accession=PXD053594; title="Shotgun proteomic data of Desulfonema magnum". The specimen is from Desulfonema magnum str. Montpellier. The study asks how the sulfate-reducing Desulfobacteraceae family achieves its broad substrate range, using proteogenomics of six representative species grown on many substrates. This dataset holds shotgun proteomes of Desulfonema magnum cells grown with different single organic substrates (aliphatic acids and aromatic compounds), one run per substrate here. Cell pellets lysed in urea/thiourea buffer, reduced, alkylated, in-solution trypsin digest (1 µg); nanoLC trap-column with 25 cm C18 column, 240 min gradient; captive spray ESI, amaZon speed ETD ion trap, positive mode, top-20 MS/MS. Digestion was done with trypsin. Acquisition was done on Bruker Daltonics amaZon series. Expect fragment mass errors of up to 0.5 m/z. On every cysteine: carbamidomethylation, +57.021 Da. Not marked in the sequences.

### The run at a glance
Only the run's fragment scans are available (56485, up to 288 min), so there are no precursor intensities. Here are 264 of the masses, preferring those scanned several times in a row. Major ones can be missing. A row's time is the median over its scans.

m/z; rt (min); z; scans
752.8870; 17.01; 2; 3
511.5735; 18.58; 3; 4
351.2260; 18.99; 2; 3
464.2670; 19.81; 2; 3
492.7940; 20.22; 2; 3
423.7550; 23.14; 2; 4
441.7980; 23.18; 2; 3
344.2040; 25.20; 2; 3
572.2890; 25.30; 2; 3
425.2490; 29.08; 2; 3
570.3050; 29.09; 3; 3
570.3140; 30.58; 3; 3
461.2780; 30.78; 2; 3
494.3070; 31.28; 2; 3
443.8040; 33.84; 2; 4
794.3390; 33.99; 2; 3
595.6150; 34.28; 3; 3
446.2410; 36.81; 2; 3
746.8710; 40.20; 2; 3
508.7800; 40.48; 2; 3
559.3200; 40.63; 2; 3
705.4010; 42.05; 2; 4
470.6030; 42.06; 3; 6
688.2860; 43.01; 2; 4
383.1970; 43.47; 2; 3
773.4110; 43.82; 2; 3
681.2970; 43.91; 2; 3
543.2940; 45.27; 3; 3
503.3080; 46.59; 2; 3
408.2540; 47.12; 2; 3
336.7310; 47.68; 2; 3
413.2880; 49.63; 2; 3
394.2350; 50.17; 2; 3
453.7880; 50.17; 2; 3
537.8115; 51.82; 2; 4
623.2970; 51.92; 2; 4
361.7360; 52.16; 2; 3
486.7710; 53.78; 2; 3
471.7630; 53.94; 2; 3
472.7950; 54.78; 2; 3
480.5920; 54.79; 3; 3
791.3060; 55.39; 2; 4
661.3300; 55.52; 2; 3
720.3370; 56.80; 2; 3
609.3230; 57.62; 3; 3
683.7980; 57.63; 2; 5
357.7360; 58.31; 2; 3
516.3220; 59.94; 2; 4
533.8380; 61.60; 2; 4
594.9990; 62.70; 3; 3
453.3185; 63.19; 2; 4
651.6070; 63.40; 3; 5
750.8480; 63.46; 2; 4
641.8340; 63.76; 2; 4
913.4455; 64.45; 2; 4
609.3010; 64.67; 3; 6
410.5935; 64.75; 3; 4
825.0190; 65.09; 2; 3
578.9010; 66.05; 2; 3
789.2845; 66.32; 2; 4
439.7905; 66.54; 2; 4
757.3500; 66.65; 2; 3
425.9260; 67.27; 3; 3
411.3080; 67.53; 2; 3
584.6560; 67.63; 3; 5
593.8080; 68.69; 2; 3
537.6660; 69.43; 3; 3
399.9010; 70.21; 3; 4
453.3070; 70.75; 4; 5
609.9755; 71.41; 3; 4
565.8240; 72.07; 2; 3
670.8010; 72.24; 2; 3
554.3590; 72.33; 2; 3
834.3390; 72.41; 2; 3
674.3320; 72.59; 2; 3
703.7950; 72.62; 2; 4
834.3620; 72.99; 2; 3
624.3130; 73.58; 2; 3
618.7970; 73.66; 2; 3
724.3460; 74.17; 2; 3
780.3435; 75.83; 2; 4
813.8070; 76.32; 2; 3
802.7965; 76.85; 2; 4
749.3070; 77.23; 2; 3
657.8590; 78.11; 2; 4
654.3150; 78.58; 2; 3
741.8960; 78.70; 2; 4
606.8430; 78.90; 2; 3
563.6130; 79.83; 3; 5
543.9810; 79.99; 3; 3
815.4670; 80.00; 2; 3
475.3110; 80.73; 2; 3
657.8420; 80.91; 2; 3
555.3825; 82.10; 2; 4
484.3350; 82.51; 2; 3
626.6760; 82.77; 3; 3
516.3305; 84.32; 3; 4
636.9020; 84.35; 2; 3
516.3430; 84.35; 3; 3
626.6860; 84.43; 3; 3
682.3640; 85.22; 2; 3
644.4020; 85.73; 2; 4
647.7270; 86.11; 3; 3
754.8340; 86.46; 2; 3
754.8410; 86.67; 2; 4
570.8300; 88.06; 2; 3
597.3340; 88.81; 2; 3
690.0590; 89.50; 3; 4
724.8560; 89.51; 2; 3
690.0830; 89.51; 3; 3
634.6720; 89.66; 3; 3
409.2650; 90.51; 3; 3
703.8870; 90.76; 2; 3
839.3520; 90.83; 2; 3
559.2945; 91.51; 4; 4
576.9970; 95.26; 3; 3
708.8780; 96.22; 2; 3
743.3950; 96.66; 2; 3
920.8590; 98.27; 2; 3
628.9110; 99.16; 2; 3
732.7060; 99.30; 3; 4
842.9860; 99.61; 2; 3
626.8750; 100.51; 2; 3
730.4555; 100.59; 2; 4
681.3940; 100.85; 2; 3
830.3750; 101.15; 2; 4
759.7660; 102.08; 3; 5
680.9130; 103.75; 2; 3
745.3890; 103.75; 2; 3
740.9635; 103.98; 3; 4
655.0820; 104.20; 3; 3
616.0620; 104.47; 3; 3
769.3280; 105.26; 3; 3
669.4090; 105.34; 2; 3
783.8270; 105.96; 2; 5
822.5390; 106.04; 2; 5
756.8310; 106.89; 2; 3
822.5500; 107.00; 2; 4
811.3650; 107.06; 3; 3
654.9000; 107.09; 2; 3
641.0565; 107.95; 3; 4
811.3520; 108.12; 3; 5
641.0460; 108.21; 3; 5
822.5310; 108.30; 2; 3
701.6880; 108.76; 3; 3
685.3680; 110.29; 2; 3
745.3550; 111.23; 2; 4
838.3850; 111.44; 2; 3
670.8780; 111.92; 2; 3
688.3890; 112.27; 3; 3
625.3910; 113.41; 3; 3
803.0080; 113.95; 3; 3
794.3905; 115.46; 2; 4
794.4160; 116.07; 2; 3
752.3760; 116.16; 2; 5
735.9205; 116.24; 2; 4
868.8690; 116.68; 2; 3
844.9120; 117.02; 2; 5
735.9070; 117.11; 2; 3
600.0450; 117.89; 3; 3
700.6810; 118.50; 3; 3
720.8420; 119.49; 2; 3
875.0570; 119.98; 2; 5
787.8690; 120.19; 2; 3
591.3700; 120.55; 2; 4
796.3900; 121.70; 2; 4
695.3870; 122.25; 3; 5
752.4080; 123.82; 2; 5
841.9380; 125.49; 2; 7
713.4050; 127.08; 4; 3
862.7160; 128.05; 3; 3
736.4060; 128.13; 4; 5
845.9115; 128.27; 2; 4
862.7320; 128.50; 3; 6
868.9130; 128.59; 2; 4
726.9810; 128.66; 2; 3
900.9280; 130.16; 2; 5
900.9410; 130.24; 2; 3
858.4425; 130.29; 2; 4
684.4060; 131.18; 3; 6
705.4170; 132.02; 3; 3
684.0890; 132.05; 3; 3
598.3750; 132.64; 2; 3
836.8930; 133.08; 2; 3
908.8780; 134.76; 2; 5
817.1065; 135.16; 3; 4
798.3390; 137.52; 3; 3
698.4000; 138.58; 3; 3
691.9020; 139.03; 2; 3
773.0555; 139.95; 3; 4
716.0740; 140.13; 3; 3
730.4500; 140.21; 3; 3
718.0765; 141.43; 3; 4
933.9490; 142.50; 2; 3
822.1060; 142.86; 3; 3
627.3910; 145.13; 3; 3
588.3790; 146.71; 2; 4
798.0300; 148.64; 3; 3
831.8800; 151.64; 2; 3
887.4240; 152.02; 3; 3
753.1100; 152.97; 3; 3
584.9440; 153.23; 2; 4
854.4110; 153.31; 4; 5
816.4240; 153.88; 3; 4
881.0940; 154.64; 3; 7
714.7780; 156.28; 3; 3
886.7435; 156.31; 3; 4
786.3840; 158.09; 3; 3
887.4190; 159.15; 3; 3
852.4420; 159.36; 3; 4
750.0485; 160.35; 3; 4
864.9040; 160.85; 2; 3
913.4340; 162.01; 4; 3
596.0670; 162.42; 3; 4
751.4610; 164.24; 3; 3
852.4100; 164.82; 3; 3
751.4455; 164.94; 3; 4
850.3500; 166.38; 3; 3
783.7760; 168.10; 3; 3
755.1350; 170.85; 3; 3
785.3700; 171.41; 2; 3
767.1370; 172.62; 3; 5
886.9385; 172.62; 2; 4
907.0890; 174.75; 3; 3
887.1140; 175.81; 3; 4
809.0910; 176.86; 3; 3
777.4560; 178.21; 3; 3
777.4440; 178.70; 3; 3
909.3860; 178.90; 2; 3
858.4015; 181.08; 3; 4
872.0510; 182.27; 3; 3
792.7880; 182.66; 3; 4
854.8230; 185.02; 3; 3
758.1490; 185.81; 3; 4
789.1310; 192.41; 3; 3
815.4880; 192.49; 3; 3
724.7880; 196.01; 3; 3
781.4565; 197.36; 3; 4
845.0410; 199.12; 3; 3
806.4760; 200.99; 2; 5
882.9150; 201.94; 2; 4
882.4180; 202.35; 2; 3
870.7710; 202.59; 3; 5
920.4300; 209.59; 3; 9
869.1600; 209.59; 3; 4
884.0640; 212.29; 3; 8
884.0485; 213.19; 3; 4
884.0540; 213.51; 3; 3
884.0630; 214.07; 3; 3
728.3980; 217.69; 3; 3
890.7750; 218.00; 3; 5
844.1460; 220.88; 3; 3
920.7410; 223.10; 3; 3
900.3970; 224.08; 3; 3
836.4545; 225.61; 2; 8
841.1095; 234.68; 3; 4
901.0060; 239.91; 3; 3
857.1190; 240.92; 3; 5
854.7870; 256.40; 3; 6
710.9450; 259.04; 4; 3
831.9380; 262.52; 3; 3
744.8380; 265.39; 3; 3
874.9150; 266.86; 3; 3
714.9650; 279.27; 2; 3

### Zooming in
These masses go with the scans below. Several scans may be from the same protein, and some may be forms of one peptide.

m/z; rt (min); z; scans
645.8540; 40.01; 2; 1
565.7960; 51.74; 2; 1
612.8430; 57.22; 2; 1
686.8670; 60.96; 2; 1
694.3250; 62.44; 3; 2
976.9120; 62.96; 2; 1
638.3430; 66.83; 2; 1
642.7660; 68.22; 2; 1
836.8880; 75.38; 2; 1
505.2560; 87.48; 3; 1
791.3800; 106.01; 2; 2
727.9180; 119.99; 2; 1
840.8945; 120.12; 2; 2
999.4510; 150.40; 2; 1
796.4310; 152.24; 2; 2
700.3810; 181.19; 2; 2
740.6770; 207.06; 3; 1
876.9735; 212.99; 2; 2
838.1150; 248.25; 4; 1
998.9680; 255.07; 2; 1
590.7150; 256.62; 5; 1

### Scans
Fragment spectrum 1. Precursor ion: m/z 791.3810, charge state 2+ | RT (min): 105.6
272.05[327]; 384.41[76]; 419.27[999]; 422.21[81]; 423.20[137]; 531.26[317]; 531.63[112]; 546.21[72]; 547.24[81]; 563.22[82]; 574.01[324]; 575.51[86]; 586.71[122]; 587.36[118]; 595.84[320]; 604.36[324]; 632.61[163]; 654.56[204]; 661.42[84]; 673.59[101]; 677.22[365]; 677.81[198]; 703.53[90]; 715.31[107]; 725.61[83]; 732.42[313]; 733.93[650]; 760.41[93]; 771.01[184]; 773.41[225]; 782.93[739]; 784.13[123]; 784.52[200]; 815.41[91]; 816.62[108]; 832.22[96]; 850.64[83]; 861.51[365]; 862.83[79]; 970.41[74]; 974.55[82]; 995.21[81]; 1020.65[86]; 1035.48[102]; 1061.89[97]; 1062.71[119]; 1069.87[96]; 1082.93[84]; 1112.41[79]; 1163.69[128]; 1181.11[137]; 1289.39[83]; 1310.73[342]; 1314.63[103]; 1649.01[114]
Peak assignments: y2 = 272.05; y3 = 419.27; y4 = 547.24; y5 = 604.36; y6 = 732.42; y7 = 861.51; y8 = 974.55; y9²⁺ = 531.26; y10²⁺ = 595.84; y11²⁺ = 677.22; y12²⁺ = 733.93; b9 = 1035.48; b10 = 1163.69; b11 = 1310.73; y5-NH3 = 587.36; y7-H2O²⁺ = 422.21
Sequence: DLYESIEQGKFPR (99%)

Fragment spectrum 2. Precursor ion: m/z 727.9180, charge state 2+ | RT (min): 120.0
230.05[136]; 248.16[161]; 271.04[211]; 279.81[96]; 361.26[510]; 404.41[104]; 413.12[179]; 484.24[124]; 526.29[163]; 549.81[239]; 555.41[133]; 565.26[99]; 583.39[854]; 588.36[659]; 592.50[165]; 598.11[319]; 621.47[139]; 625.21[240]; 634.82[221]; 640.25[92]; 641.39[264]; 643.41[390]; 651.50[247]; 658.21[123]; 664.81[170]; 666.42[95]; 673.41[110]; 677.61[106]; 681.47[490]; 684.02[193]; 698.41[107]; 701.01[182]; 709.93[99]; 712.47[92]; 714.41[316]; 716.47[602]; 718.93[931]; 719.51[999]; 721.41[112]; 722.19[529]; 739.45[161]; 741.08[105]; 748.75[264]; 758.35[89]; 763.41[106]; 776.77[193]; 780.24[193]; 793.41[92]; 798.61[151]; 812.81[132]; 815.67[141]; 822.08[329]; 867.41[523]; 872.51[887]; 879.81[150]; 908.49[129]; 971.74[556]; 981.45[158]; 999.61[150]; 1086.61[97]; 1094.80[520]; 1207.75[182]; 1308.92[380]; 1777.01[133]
Peak assignments: y2 = 248.16; y3 = 361.26; y5 = 588.36; y6 = 716.47; y7 = 815.67; y8 = 872.51; y9 = 971.74; b5 = 484.24; b6 = 583.39; b8 = 739.45; b9 = 867.41; b10 = 981.45; b11 = 1094.80; b12 = 1207.75; b13 = 1308.92; y6-H2O = 698.41; y7-NH3 = 798.61; b6-H2O = 565.26; b8-H2O = 721.41; a6 = 555.41; p-H2O²⁺ = 718.93
Sequence: AVLEAVGVQNILTK (99%)

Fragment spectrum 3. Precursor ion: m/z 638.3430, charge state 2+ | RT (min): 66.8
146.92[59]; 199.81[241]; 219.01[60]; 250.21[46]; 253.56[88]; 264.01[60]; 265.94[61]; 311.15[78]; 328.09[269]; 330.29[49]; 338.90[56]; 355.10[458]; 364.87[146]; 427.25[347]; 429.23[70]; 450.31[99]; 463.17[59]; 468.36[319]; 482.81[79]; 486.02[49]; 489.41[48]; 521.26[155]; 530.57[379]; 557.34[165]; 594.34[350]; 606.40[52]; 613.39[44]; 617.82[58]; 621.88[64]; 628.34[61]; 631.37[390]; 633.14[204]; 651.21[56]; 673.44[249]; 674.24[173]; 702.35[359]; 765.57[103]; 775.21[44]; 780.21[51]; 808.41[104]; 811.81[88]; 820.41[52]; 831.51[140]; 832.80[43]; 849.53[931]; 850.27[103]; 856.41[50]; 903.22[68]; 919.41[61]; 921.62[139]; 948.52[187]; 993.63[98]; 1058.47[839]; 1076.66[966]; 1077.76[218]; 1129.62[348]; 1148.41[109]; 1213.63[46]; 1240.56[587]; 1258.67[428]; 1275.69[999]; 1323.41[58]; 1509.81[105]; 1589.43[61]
Peak assignments: y1 = 146.92; y3 = 355.10; y4 = 468.36; y5 = 631.37; y6 = 702.35; y7 = 849.53; y8 = 948.52; y9 = 1076.66; b3 = 328.09; b4 = 427.25; b7 = 808.41; b8 = 921.62; b10 = 1129.62; y4-H2O = 450.31; y5-H2O = 613.39; y7-H2O = 831.51; b3-NH3 = 311.15; b5-NH3 = 557.34; b6-NH3 = 628.34; y9+i = 1077.76
Sequence: AQQVFAYIAHK (99%)

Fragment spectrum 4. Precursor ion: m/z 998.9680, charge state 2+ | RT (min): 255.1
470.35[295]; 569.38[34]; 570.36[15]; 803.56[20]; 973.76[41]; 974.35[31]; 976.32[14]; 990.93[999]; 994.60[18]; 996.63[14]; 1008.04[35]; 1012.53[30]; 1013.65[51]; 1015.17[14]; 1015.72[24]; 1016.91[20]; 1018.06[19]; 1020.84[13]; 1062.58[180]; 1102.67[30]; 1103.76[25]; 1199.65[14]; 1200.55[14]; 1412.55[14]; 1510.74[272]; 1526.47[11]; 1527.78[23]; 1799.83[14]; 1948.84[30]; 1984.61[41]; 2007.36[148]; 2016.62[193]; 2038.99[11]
Peak assignments: y4 = 470.35; y5 = 569.38; y7 = 803.56; y10 = 1102.67; b13 = 1527.78; y9-H2O = 1013.65; y11-H2O = 1199.65; b9-NH3 = 1062.58; b13-NH3 = 1510.74; p-NH3²⁺ = 990.93; y5+i = 570.36; y10+i = 1103.76
Sequence: CVFELMDAIDSFVPEPK (90%)

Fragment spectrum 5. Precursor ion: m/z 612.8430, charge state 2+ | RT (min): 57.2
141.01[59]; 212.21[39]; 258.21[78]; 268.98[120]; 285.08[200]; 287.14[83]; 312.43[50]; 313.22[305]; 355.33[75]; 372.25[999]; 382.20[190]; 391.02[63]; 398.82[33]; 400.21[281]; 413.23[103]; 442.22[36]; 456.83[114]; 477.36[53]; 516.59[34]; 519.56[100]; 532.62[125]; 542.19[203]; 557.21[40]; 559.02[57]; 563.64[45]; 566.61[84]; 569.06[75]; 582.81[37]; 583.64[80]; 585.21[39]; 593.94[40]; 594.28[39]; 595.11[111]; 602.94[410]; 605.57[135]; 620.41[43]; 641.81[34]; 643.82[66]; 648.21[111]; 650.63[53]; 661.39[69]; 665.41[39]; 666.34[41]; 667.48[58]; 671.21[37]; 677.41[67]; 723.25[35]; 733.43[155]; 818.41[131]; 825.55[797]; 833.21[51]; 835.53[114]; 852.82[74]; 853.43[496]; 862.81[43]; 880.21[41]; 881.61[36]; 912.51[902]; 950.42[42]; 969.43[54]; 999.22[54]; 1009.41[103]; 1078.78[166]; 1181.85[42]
Peak assignments: y3 = 372.25; y7 = 825.55; y7²⁺ = 413.23; y8 = 912.51; y8²⁺ = 456.83; y10²⁺ = 542.19; b4 = 313.22; b5 = 400.21; b9 = 853.43; b10 = 950.42; y2-NH3 = 258.21; y3-NH3 = 355.33; b5-H2O = 382.20; b7-H2O = 594.28; b9-H2O = 835.53; a4 = 285.08
Sequence: AAGISPDQIPQK (98%)

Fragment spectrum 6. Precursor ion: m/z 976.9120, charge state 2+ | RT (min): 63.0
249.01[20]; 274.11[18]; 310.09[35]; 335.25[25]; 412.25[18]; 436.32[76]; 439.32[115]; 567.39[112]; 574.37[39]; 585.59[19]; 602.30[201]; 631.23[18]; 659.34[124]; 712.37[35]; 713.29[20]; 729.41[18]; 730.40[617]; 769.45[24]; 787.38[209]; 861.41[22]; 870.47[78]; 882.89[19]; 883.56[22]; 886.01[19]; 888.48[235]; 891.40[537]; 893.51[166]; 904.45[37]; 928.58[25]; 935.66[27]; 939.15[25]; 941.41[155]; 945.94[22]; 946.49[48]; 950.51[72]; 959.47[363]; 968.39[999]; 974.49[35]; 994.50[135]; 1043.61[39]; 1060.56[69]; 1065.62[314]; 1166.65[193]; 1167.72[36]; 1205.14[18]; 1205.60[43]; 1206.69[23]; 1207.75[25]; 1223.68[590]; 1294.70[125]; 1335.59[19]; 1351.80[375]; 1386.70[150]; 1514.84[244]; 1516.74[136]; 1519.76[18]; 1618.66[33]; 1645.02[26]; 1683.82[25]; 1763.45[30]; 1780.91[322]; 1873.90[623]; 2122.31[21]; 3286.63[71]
Peak assignments: y3 = 335.25; y4 = 436.32; y5 = 567.39; y7 = 893.51; y8 = 994.50; y9 = 1065.62; y10 = 1166.65; y11 = 1223.68; y12 = 1294.70; y13 = 1351.80; y14 = 1514.84; y16 = 1780.91; b3 = 310.09; b4 = 439.32; b5 = 602.30; b6 = 659.34; b8 = 787.38; b9 = 888.48; b10 = 959.47; b11 = 1060.56; b13 = 1386.70; b15 = 1618.66; b7-H2O = 712.37; b8-H2O = 769.45; b9-H2O = 870.47; b11-NH3 = 1043.61; a5 = 574.37; y6 or b7 = 730.40; b10-H2O or y17²⁺ = 941.41; p-H2O²⁺ = 968.39; b7-H2O+i = 713.29; y10+i = 1167.72
Sequence: ATHEYGAGTATYYMTTSK (99%)

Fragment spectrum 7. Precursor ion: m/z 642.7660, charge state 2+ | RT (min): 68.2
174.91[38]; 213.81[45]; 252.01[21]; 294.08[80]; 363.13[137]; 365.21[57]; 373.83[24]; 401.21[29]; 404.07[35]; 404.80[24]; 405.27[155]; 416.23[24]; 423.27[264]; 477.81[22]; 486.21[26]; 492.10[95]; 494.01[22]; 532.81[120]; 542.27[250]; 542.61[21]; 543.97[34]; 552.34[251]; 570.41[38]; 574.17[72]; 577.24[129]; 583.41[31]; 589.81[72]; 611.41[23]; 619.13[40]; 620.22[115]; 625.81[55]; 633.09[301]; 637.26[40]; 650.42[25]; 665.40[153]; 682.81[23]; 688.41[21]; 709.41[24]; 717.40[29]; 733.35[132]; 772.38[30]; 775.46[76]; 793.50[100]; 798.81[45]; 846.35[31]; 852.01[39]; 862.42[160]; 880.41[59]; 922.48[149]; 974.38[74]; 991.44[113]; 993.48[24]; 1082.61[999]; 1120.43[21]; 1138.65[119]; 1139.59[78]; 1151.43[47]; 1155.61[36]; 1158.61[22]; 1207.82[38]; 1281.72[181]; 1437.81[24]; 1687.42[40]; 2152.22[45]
Peak assignments: y3 = 423.27; y4 = 552.34; y5 = 665.40; y6 = 793.50; y7 = 922.48; y8 = 1082.61; y9²⁺ = 577.24; b3 = 363.13; b4 = 492.10; b5 = 620.22; b6 = 733.35; b7 = 862.42; b8 = 991.44; b9 = 1138.65; y3-H2O = 405.27; y6-H2O = 775.46; y8-H2O²⁺ = 532.81; b8-NH3 = 974.38; b9-H2O = 1120.43; b9+i = 1139.59
Sequence: MACEQIEEFK (99%)

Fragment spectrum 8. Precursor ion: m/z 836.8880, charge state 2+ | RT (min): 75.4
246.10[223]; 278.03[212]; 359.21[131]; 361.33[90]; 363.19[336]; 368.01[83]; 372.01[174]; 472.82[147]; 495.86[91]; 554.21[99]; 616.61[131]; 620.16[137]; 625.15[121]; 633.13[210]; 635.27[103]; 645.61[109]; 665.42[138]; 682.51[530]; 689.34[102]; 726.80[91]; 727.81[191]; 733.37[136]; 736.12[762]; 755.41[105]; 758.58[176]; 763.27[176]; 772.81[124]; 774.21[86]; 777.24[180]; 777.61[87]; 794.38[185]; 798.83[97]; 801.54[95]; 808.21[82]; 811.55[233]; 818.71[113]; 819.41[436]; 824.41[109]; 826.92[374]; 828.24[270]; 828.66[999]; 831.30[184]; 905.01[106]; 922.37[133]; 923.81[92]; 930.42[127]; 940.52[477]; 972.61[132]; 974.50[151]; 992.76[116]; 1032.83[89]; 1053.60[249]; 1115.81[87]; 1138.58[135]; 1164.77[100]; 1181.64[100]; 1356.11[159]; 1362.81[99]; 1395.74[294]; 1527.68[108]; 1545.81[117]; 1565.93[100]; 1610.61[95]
Compared with scan 7, this peptide measures about 388.24 Da heavier. Shared peaks include scan 7's b3, b5, b6 and b9. Moved by the same mass: scan 7's y3 to 811.55 (y6 here), y4 to 940.52 (y7 here), y5 to 1053.60 (y8 here), y6 to 1181.64 (y9 here).
Peak assignments: y2 = 278.03; y5 = 682.51; y6 = 811.55; y7 = 940.52; y8 = 1053.60; y9 = 1181.64; y11²⁺ = 736.12; b3 = 363.19; b5 = 620.16; b6 = 733.37; b9 = 1138.58; b11 = 1395.74; y5-NH3 = 665.42; y6-NH3 = 794.38; b8-NH3 = 974.50; p-H2O²⁺ = 828.24
Sequence: MACEQIEEFKEMK (99%)

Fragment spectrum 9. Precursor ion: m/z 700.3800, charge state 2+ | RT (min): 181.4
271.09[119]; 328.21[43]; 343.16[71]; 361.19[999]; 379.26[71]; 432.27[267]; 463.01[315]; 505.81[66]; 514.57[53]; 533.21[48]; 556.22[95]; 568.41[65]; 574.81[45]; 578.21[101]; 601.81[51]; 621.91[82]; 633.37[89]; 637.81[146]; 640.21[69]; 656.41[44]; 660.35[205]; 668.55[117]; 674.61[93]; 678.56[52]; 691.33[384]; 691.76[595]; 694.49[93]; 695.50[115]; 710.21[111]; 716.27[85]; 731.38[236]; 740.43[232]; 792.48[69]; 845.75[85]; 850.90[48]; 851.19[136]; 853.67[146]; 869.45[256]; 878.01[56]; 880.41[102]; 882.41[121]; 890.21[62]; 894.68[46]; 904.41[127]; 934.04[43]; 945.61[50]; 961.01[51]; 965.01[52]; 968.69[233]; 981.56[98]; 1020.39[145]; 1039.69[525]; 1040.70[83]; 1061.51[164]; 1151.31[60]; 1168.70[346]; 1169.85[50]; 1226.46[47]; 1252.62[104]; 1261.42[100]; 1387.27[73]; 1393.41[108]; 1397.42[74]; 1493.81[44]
Peak assignments: y3 = 361.19; y4 = 432.27; y6 = 660.35; y7 = 731.38; b3 = 328.21; b5 = 556.22; b7 = 740.43; b8 = 869.45; b9 = 968.69; b10 = 1039.69; b11 = 1168.70; y3-H2O = 343.16; p-H2O²⁺ = 691.76; b10+i = 1040.70; b11+i = 1169.85
Sequence: DLVEVLAEVAEGR (99%)

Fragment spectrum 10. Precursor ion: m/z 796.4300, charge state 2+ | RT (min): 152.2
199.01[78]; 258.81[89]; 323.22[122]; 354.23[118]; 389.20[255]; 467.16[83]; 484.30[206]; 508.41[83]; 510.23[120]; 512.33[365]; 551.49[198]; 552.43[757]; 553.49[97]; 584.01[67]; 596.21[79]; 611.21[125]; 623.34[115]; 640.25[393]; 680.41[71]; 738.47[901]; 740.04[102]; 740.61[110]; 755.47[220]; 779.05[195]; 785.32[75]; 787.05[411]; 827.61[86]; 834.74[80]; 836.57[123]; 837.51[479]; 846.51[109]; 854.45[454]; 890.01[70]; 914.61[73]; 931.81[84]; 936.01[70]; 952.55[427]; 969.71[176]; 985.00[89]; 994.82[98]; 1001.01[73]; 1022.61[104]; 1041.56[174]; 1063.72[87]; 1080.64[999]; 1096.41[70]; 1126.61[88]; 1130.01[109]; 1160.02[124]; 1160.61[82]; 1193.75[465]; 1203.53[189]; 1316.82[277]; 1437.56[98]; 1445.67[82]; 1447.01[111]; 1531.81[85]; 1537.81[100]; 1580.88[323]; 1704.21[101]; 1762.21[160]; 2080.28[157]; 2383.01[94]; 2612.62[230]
Peak assignments: y3 = 389.20; y4 = 552.43; y5 = 738.47; y6 = 837.51; y7 = 952.55; y8 = 1080.64; y9 = 1193.75; y11 = 1437.56; b5 = 512.33; b6 = 640.25; b7 = 755.47; b8 = 854.45; b10 = 1203.53; b11 = 1316.82; b12 = 1445.67; y8-NH3 = 1063.72; b6-NH3 = 623.34; b8-H2O = 836.57; b9-H2O = 1022.61; a5 = 484.30; p-H2O²⁺ = 787.05; y4+i = 553.49
Sequence: GPMLLQDVWYLEK (99%)

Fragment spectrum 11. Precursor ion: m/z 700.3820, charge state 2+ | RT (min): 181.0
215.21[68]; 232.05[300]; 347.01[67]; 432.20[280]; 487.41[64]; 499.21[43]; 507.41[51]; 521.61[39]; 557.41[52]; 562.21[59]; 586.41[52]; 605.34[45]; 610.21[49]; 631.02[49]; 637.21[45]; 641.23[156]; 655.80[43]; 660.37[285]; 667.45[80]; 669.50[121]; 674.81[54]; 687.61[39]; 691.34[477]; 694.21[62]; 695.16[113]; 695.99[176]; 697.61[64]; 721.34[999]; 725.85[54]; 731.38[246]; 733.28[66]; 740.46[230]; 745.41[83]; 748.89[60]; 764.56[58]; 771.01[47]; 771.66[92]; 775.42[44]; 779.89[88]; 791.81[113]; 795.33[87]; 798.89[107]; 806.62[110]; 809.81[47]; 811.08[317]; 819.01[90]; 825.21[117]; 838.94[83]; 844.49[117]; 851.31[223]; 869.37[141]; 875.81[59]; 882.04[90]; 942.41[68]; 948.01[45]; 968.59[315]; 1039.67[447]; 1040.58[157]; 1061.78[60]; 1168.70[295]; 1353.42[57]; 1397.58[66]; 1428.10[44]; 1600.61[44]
Same precursor as scan 9 and at about the same time. The peaks in common include scan 9's b7, b8, b9, b10, b11, y4, y6 and y7.
Peak assignments: y2 = 232.05; y4 = 432.20; y6 = 660.37; y7 = 731.38; y8 = 844.49; y11²⁺ = 586.41; b6 = 669.50; b7 = 740.46; b8 = 869.37; b9 = 968.59; b10 = 1039.67; b11 = 1168.70; y2-NH3 = 215.21; b8-H2O = 851.31; p-H2O²⁺ = 691.34; b10+i = 1040.58
Sequence: DLVEVLAEVAEGR (99%)

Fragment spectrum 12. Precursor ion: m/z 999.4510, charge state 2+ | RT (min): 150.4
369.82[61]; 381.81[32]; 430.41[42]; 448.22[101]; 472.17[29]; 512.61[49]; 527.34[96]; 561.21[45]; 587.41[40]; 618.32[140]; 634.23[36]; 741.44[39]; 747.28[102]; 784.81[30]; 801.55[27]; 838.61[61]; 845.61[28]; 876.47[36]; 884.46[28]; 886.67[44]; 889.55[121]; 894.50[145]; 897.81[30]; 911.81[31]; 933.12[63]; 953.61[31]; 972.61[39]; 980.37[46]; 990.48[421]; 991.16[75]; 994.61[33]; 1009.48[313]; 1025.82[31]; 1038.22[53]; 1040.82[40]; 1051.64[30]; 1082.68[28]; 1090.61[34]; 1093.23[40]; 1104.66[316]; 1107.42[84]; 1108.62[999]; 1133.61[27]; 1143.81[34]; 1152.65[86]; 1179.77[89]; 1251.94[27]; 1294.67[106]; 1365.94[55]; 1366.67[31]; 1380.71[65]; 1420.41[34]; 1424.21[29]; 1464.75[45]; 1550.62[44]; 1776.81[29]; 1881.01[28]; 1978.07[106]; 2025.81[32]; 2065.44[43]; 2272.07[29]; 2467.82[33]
Peak assignments: y4 = 448.22; y5 = 561.21; y6 = 618.32; y7 = 747.28; y8 = 894.50; y9 = 1009.48; y10 = 1108.62; y11 = 1179.77; y12 = 1294.67; y14 = 1464.75; b11 = 1104.66; b13 = 1380.71; b15 = 1550.62; y4-H2O = 430.41; y10-H2O = 1090.61; b8-H2O = 801.55; b17-H2O = 1776.81; p-H2O²⁺ = 990.48
Sequence: LDSAFVADAVDFEGIEDGK (99%)

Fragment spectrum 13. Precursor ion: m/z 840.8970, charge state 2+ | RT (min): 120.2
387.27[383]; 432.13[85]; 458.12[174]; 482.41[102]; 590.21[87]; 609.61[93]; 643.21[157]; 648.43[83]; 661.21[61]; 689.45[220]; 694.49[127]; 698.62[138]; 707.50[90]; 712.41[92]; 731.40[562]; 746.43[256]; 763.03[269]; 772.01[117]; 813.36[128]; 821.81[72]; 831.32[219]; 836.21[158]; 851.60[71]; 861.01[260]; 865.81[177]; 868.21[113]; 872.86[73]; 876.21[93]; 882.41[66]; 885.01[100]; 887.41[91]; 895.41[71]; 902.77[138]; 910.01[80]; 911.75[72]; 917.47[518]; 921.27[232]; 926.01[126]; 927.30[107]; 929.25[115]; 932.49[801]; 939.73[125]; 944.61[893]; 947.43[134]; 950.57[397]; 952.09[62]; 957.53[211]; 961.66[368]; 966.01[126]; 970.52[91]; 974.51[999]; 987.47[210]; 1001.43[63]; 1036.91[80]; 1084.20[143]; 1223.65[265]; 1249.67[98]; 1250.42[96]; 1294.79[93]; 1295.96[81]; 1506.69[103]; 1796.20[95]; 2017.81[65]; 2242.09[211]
Peak assignments: y3 = 387.27; y7 = 731.40; y8 = 917.47; y9 = 974.51; y12 = 1249.67; y15²⁺ = 763.03; b8 = 707.50; b10 = 950.57; b13 = 1223.65; b14 = 1294.79; b16 = 1506.69; y9-NH3 = 957.53; b8-H2O = 689.45; b9-H2O = 746.43; b10-H2O = 932.49; b14+i = 1295.96
Sequence: VGGAFGAFGWSGEAPDR (99%)

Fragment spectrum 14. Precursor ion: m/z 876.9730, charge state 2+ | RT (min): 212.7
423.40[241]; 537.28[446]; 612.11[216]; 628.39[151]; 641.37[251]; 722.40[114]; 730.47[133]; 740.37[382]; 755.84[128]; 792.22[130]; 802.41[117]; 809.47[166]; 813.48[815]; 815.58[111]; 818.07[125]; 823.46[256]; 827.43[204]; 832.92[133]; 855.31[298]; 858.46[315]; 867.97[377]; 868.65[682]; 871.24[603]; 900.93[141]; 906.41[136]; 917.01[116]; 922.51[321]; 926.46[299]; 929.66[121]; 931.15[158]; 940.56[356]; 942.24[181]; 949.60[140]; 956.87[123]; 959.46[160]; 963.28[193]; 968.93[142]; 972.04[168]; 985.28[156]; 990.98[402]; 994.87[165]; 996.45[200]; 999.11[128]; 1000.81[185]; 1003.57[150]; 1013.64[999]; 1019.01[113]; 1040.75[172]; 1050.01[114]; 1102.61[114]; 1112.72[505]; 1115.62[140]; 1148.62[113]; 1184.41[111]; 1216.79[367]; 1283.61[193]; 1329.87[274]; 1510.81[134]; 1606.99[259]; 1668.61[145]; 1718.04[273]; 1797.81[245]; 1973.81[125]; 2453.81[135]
Peak assignments: y3 = 423.40; y4 = 537.28; y6 = 813.48; y7 = 926.46; y8 = 1013.64; y9 = 1112.72; y13 = 1510.81; y13²⁺ = 755.84; b6 = 641.37; b7 = 740.37; b8 = 827.43; b9 = 940.56; b11 = 1216.79; y8-NH3 = 996.45; b7-H2O = 722.40; b8-H2O = 809.47; b9-H2O = 922.51; b14 or y14-NH3 = 1606.99; p-H2O²⁺ = 867.97
Sequence: ELVEGIVSLFENYLK (99%)

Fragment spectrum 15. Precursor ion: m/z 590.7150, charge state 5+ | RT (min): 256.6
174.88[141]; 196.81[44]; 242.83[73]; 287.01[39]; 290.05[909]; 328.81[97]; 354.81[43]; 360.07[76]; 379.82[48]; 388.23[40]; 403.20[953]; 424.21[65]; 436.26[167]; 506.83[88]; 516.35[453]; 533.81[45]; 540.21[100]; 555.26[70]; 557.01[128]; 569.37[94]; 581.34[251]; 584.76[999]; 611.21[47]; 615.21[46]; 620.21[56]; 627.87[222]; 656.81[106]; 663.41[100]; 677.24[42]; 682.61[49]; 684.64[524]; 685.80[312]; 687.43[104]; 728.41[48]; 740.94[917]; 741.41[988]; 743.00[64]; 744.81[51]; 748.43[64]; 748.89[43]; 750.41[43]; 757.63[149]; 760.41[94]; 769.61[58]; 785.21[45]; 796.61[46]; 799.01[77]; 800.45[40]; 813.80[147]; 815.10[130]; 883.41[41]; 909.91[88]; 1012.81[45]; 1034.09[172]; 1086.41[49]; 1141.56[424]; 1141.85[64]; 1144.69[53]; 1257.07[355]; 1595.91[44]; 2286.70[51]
Peak assignments: none
Sequence: unassigned

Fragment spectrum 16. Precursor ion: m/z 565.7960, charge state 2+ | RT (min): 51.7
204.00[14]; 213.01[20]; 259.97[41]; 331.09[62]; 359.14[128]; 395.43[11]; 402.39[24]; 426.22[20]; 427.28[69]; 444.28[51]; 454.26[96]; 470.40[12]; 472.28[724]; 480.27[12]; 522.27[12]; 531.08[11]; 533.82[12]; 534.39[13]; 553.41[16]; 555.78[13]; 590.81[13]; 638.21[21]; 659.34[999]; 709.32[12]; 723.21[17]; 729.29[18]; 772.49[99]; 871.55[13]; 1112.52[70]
Peak assignments: y2 = 259.97; y3 = 331.09; y4 = 402.39; y6 = 659.34; b4 = 472.28; b6 = 729.29; b4-H2O = 454.26; b8-H2O²⁺ = 427.28; a4 = 444.28; a7 = 772.49
Sequence: KIDDQEAALK (80%)

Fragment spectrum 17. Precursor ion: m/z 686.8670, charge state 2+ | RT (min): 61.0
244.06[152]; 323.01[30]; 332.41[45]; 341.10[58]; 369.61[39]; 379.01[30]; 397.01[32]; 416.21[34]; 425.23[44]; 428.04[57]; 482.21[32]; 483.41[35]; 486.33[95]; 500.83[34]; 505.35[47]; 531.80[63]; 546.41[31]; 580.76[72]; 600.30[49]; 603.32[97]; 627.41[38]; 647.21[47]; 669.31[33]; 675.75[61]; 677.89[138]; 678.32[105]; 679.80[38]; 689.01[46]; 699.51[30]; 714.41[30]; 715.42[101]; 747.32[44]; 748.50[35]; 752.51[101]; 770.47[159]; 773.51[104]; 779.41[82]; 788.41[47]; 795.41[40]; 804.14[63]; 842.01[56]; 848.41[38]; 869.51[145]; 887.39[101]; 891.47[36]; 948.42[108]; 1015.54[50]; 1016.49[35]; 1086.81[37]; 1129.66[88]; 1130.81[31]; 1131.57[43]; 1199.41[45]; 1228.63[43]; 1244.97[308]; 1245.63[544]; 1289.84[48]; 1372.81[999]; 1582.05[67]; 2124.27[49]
Peak assignments: y2 = 244.06; y4 = 486.33; y5 = 600.30; y6 = 699.51; y7 = 770.47; y8 = 869.51; y9²⁺ = 500.83; y11 = 1244.97; b6 = 603.32; b8 = 773.51; b9 = 887.39; b10 = 1015.54; b11 = 1129.66; y7-H2O = 752.51; p-H2O²⁺ = 677.89; b10+i = 1016.49; b11+i = 1130.81
Sequence: GAPFMVAVNKNPK (99%)

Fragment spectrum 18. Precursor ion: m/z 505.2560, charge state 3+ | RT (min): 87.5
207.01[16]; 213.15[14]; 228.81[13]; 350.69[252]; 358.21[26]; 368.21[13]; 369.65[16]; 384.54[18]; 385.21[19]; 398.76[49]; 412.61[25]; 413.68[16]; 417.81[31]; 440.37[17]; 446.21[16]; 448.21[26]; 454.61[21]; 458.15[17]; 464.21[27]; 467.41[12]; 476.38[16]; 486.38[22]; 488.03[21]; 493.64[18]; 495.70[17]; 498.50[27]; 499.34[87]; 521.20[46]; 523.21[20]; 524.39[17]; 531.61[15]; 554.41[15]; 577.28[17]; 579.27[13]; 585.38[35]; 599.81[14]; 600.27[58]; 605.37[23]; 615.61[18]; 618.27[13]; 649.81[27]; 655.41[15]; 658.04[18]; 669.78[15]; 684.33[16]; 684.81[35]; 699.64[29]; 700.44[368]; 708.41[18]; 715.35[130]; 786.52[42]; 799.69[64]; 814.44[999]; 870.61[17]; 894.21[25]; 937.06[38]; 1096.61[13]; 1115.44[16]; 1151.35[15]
Peak assignments: y6 = 700.44; y6²⁺ = 350.69; y7 = 799.69; y9²⁺ = 523.21; y12²⁺ = 649.81; b7 = 715.35; b7²⁺ = 358.21; b8 = 814.44; y5-H2O = 585.38; b8-H2O²⁺ = 398.76; p-H2O³⁺ = 499.34
Sequence: SKVPGMDVPDEVIK (99%)

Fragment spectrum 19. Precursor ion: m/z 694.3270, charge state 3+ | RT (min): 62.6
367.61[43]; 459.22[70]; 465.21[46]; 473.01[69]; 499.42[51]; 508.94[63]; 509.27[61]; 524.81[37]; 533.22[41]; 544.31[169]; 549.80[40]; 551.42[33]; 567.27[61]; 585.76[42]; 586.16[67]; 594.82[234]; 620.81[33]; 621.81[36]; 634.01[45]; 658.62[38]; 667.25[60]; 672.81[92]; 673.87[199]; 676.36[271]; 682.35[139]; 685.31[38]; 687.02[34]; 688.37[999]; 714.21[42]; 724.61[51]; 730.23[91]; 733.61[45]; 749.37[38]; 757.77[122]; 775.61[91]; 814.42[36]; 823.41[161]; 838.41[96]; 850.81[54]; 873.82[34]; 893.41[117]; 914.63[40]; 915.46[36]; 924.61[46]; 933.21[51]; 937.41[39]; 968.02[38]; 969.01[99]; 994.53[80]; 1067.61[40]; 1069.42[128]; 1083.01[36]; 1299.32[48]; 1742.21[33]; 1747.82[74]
Peak assignments: y7 = 893.41; y8 = 994.53; y9²⁺ = 533.22; b10²⁺ = 508.94; b11²⁺ = 544.31; b12²⁺ = 594.82; b15²⁺ = 823.41; b16²⁺ = 873.82; b17²⁺ = 924.61; b11-H2O = 1069.42; b12-H2O²⁺ = 585.76; y13²⁺ or b13²⁺ = 676.36; y6 or b6 = 730.23; y14²⁺ or b14²⁺ = 757.77; p-H2O³⁺ = 688.37
Sequence: KATHEYGAGTATYYMTTSK (99%)

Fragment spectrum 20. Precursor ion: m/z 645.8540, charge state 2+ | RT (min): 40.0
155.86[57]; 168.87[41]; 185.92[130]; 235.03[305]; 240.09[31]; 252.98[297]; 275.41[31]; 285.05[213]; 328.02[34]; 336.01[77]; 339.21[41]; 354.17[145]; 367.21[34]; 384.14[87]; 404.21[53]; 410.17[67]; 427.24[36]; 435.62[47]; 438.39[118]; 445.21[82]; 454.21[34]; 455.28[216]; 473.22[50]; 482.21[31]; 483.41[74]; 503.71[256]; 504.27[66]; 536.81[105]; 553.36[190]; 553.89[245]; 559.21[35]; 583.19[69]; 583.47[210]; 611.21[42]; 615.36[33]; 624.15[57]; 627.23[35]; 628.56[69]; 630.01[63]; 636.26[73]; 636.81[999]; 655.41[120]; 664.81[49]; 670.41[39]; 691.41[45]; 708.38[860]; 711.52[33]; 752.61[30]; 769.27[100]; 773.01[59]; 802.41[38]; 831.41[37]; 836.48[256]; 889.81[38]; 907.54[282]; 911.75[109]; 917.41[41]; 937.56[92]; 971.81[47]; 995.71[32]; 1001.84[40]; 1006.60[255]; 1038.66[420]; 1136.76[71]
Peak assignments: y2 = 252.98; y3 = 354.17; y7 = 708.38; y8 = 836.48; y9 = 907.54; y10 = 1006.60; y10²⁺ = 503.71; y11²⁺ = 553.36; b3 = 285.05; b4 = 384.14; b5 = 455.28; b6 = 583.47; b10 = 937.56; b11 = 1038.66; y2-H2O = 235.03; y9-H2O²⁺ = 445.21; b4-NH3 = 367.21; b5-NH3 = 438.39; a5 = 427.24; p-H2O²⁺ = 636.81
Sequence: GQVVAKPGSITPH (99%)

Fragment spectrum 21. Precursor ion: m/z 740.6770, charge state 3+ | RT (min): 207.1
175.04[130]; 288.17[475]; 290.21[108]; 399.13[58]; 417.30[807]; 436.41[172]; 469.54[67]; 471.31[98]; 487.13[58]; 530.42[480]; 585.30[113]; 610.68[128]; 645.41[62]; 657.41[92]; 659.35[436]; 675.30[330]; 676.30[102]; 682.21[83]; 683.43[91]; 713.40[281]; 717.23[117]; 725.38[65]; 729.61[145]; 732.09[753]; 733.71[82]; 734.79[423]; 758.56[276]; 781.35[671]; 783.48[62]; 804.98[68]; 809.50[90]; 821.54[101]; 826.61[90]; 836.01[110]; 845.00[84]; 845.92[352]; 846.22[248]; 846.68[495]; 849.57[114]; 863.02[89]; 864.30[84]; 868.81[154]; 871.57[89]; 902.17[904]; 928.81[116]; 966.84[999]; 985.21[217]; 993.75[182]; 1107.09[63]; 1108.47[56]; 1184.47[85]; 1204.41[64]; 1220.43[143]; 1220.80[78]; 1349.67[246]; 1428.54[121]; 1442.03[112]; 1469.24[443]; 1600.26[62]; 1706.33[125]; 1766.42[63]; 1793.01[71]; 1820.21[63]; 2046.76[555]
Peak assignments: y1 = 175.04; y2 = 288.17; y3 = 417.30; y4 = 530.42; y5 = 659.35; y6 = 758.56; y7 = 871.57; y7²⁺ = 436.41; b10 = 1220.43; b10²⁺ = 610.68; b11 = 1349.67; b11²⁺ = 675.30; b12²⁺ = 732.09; b13²⁺ = 781.35; b14²⁺ = 845.92; b15²⁺ = 902.17; b16²⁺ = 966.84; y3-H2O = 399.13; p-H2O³⁺ = 734.79
Sequence: CDMVDDEELIELVELELR (99%)

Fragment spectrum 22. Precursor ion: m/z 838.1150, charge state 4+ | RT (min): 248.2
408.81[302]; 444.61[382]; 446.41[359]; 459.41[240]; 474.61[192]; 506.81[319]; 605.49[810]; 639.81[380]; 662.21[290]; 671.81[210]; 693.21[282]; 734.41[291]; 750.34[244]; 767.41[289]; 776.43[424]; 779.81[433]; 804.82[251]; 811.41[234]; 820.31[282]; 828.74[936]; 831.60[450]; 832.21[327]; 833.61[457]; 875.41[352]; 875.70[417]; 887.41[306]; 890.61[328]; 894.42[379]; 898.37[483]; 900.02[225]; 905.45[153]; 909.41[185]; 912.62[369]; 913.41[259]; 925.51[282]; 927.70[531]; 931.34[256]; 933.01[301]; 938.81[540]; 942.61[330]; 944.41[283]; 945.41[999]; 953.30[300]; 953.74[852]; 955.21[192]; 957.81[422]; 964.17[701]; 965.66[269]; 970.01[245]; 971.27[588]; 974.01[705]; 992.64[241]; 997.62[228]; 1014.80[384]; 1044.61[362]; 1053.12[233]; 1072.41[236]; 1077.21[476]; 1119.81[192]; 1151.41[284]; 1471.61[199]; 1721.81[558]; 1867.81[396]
Peak assignments: none
Sequence: not identified

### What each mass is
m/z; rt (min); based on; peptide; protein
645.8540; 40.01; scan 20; GQVVAKPGSITPH; tuf
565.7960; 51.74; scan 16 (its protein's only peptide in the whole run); KIDDQEAALK (uncertain); Universal stress protein, UspA-like (A0A975BSC2), if the peptide is right (rests on one peptide)
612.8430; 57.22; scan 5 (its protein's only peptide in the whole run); AAGISPDQIPQK; Formylmethanofuran dehydrogenase subunit E domain-containing protein (A0A975GQK4) (rests on one peptide)
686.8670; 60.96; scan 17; GAPFMVAVNKNPK; Electron transfer flavoprotein (A0A975BGC6)
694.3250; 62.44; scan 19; KATHEYGAGTATYYMTTSK; aprA
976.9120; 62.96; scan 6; ATHEYGAGTATYYMTTSK; aprA
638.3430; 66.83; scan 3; AQQVFAYIAHK; Electron transfer flavoprotein (A0A975BGC6)
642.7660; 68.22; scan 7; MACEQIEEFK; Methylenetetrahydrofolate reductase (A0A975BLZ9)
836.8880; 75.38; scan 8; MACEQIEEFKEMK; Methylenetetrahydrofolate reductase (A0A975BLZ9)
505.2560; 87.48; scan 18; SKVPGMDVPDEVIK; Methylenetetrahydrofolate reductase (A0A975BLZ9)
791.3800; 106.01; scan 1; DLYESIEQGKFPR; katA
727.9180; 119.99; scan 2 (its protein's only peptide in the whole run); AVLEAVGVQNILTK; rpsE (rests on one peptide)
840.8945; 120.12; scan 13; VGGAFGAFGWSGEAPDR; Flavodoxin domain-containing protein (A0A975BVG1)
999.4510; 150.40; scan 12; LDSAFVADAVDFEGIEDGK; Electron transfer flavoprotein (A0A975BGC6)
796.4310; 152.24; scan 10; GPMLLQDVWYLEK; katA
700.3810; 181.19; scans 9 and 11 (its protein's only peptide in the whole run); DLVEVLAEVAEGR; cooS (rests on one peptide)
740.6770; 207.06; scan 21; CDMVDDEELIELVELELR; tuf
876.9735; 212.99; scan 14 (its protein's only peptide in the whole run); ELVEGIVSLFENYLK; hisG1 (rests on one peptide)
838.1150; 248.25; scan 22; not assigned; -
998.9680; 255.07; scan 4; CVFELMDAIDSFVPEPK; tuf
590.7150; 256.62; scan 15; not assigned; -

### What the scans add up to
- Scans 1 and 10: 2 peptides of Catalase (katA, A0A975BKI2). These scans cover residues 28-40 and 244-256 of its 487 residues.
- Scans 3, 12 and 17: 3 peptides of Electron transfer flavoprotein (dnm_006980, A0A975BGC6). These scans cover residues 2-12, 104-122 and 277-289 of its 319 residues.
- Scans 4, 20 and 21: 3 peptides of Elongation factor Tu (tuf, A0A975BGK9). These scans cover residues 147-164, 200-216 and 302-314 of its 406 residues.
- Scans 6 and 19: 2 peptides of Adenylylsulfate reductase, subunit alpha (aprA, A0A975BU68). These scans cover residues 541-559 of its 660 residues.
- Scans 7, 8 and 18: 3 peptides of Methylenetetrahydrofolate reductase (dnm_036670, A0A975BLZ9). These scans cover residues 234-247 and 264-276 of its 308 residues.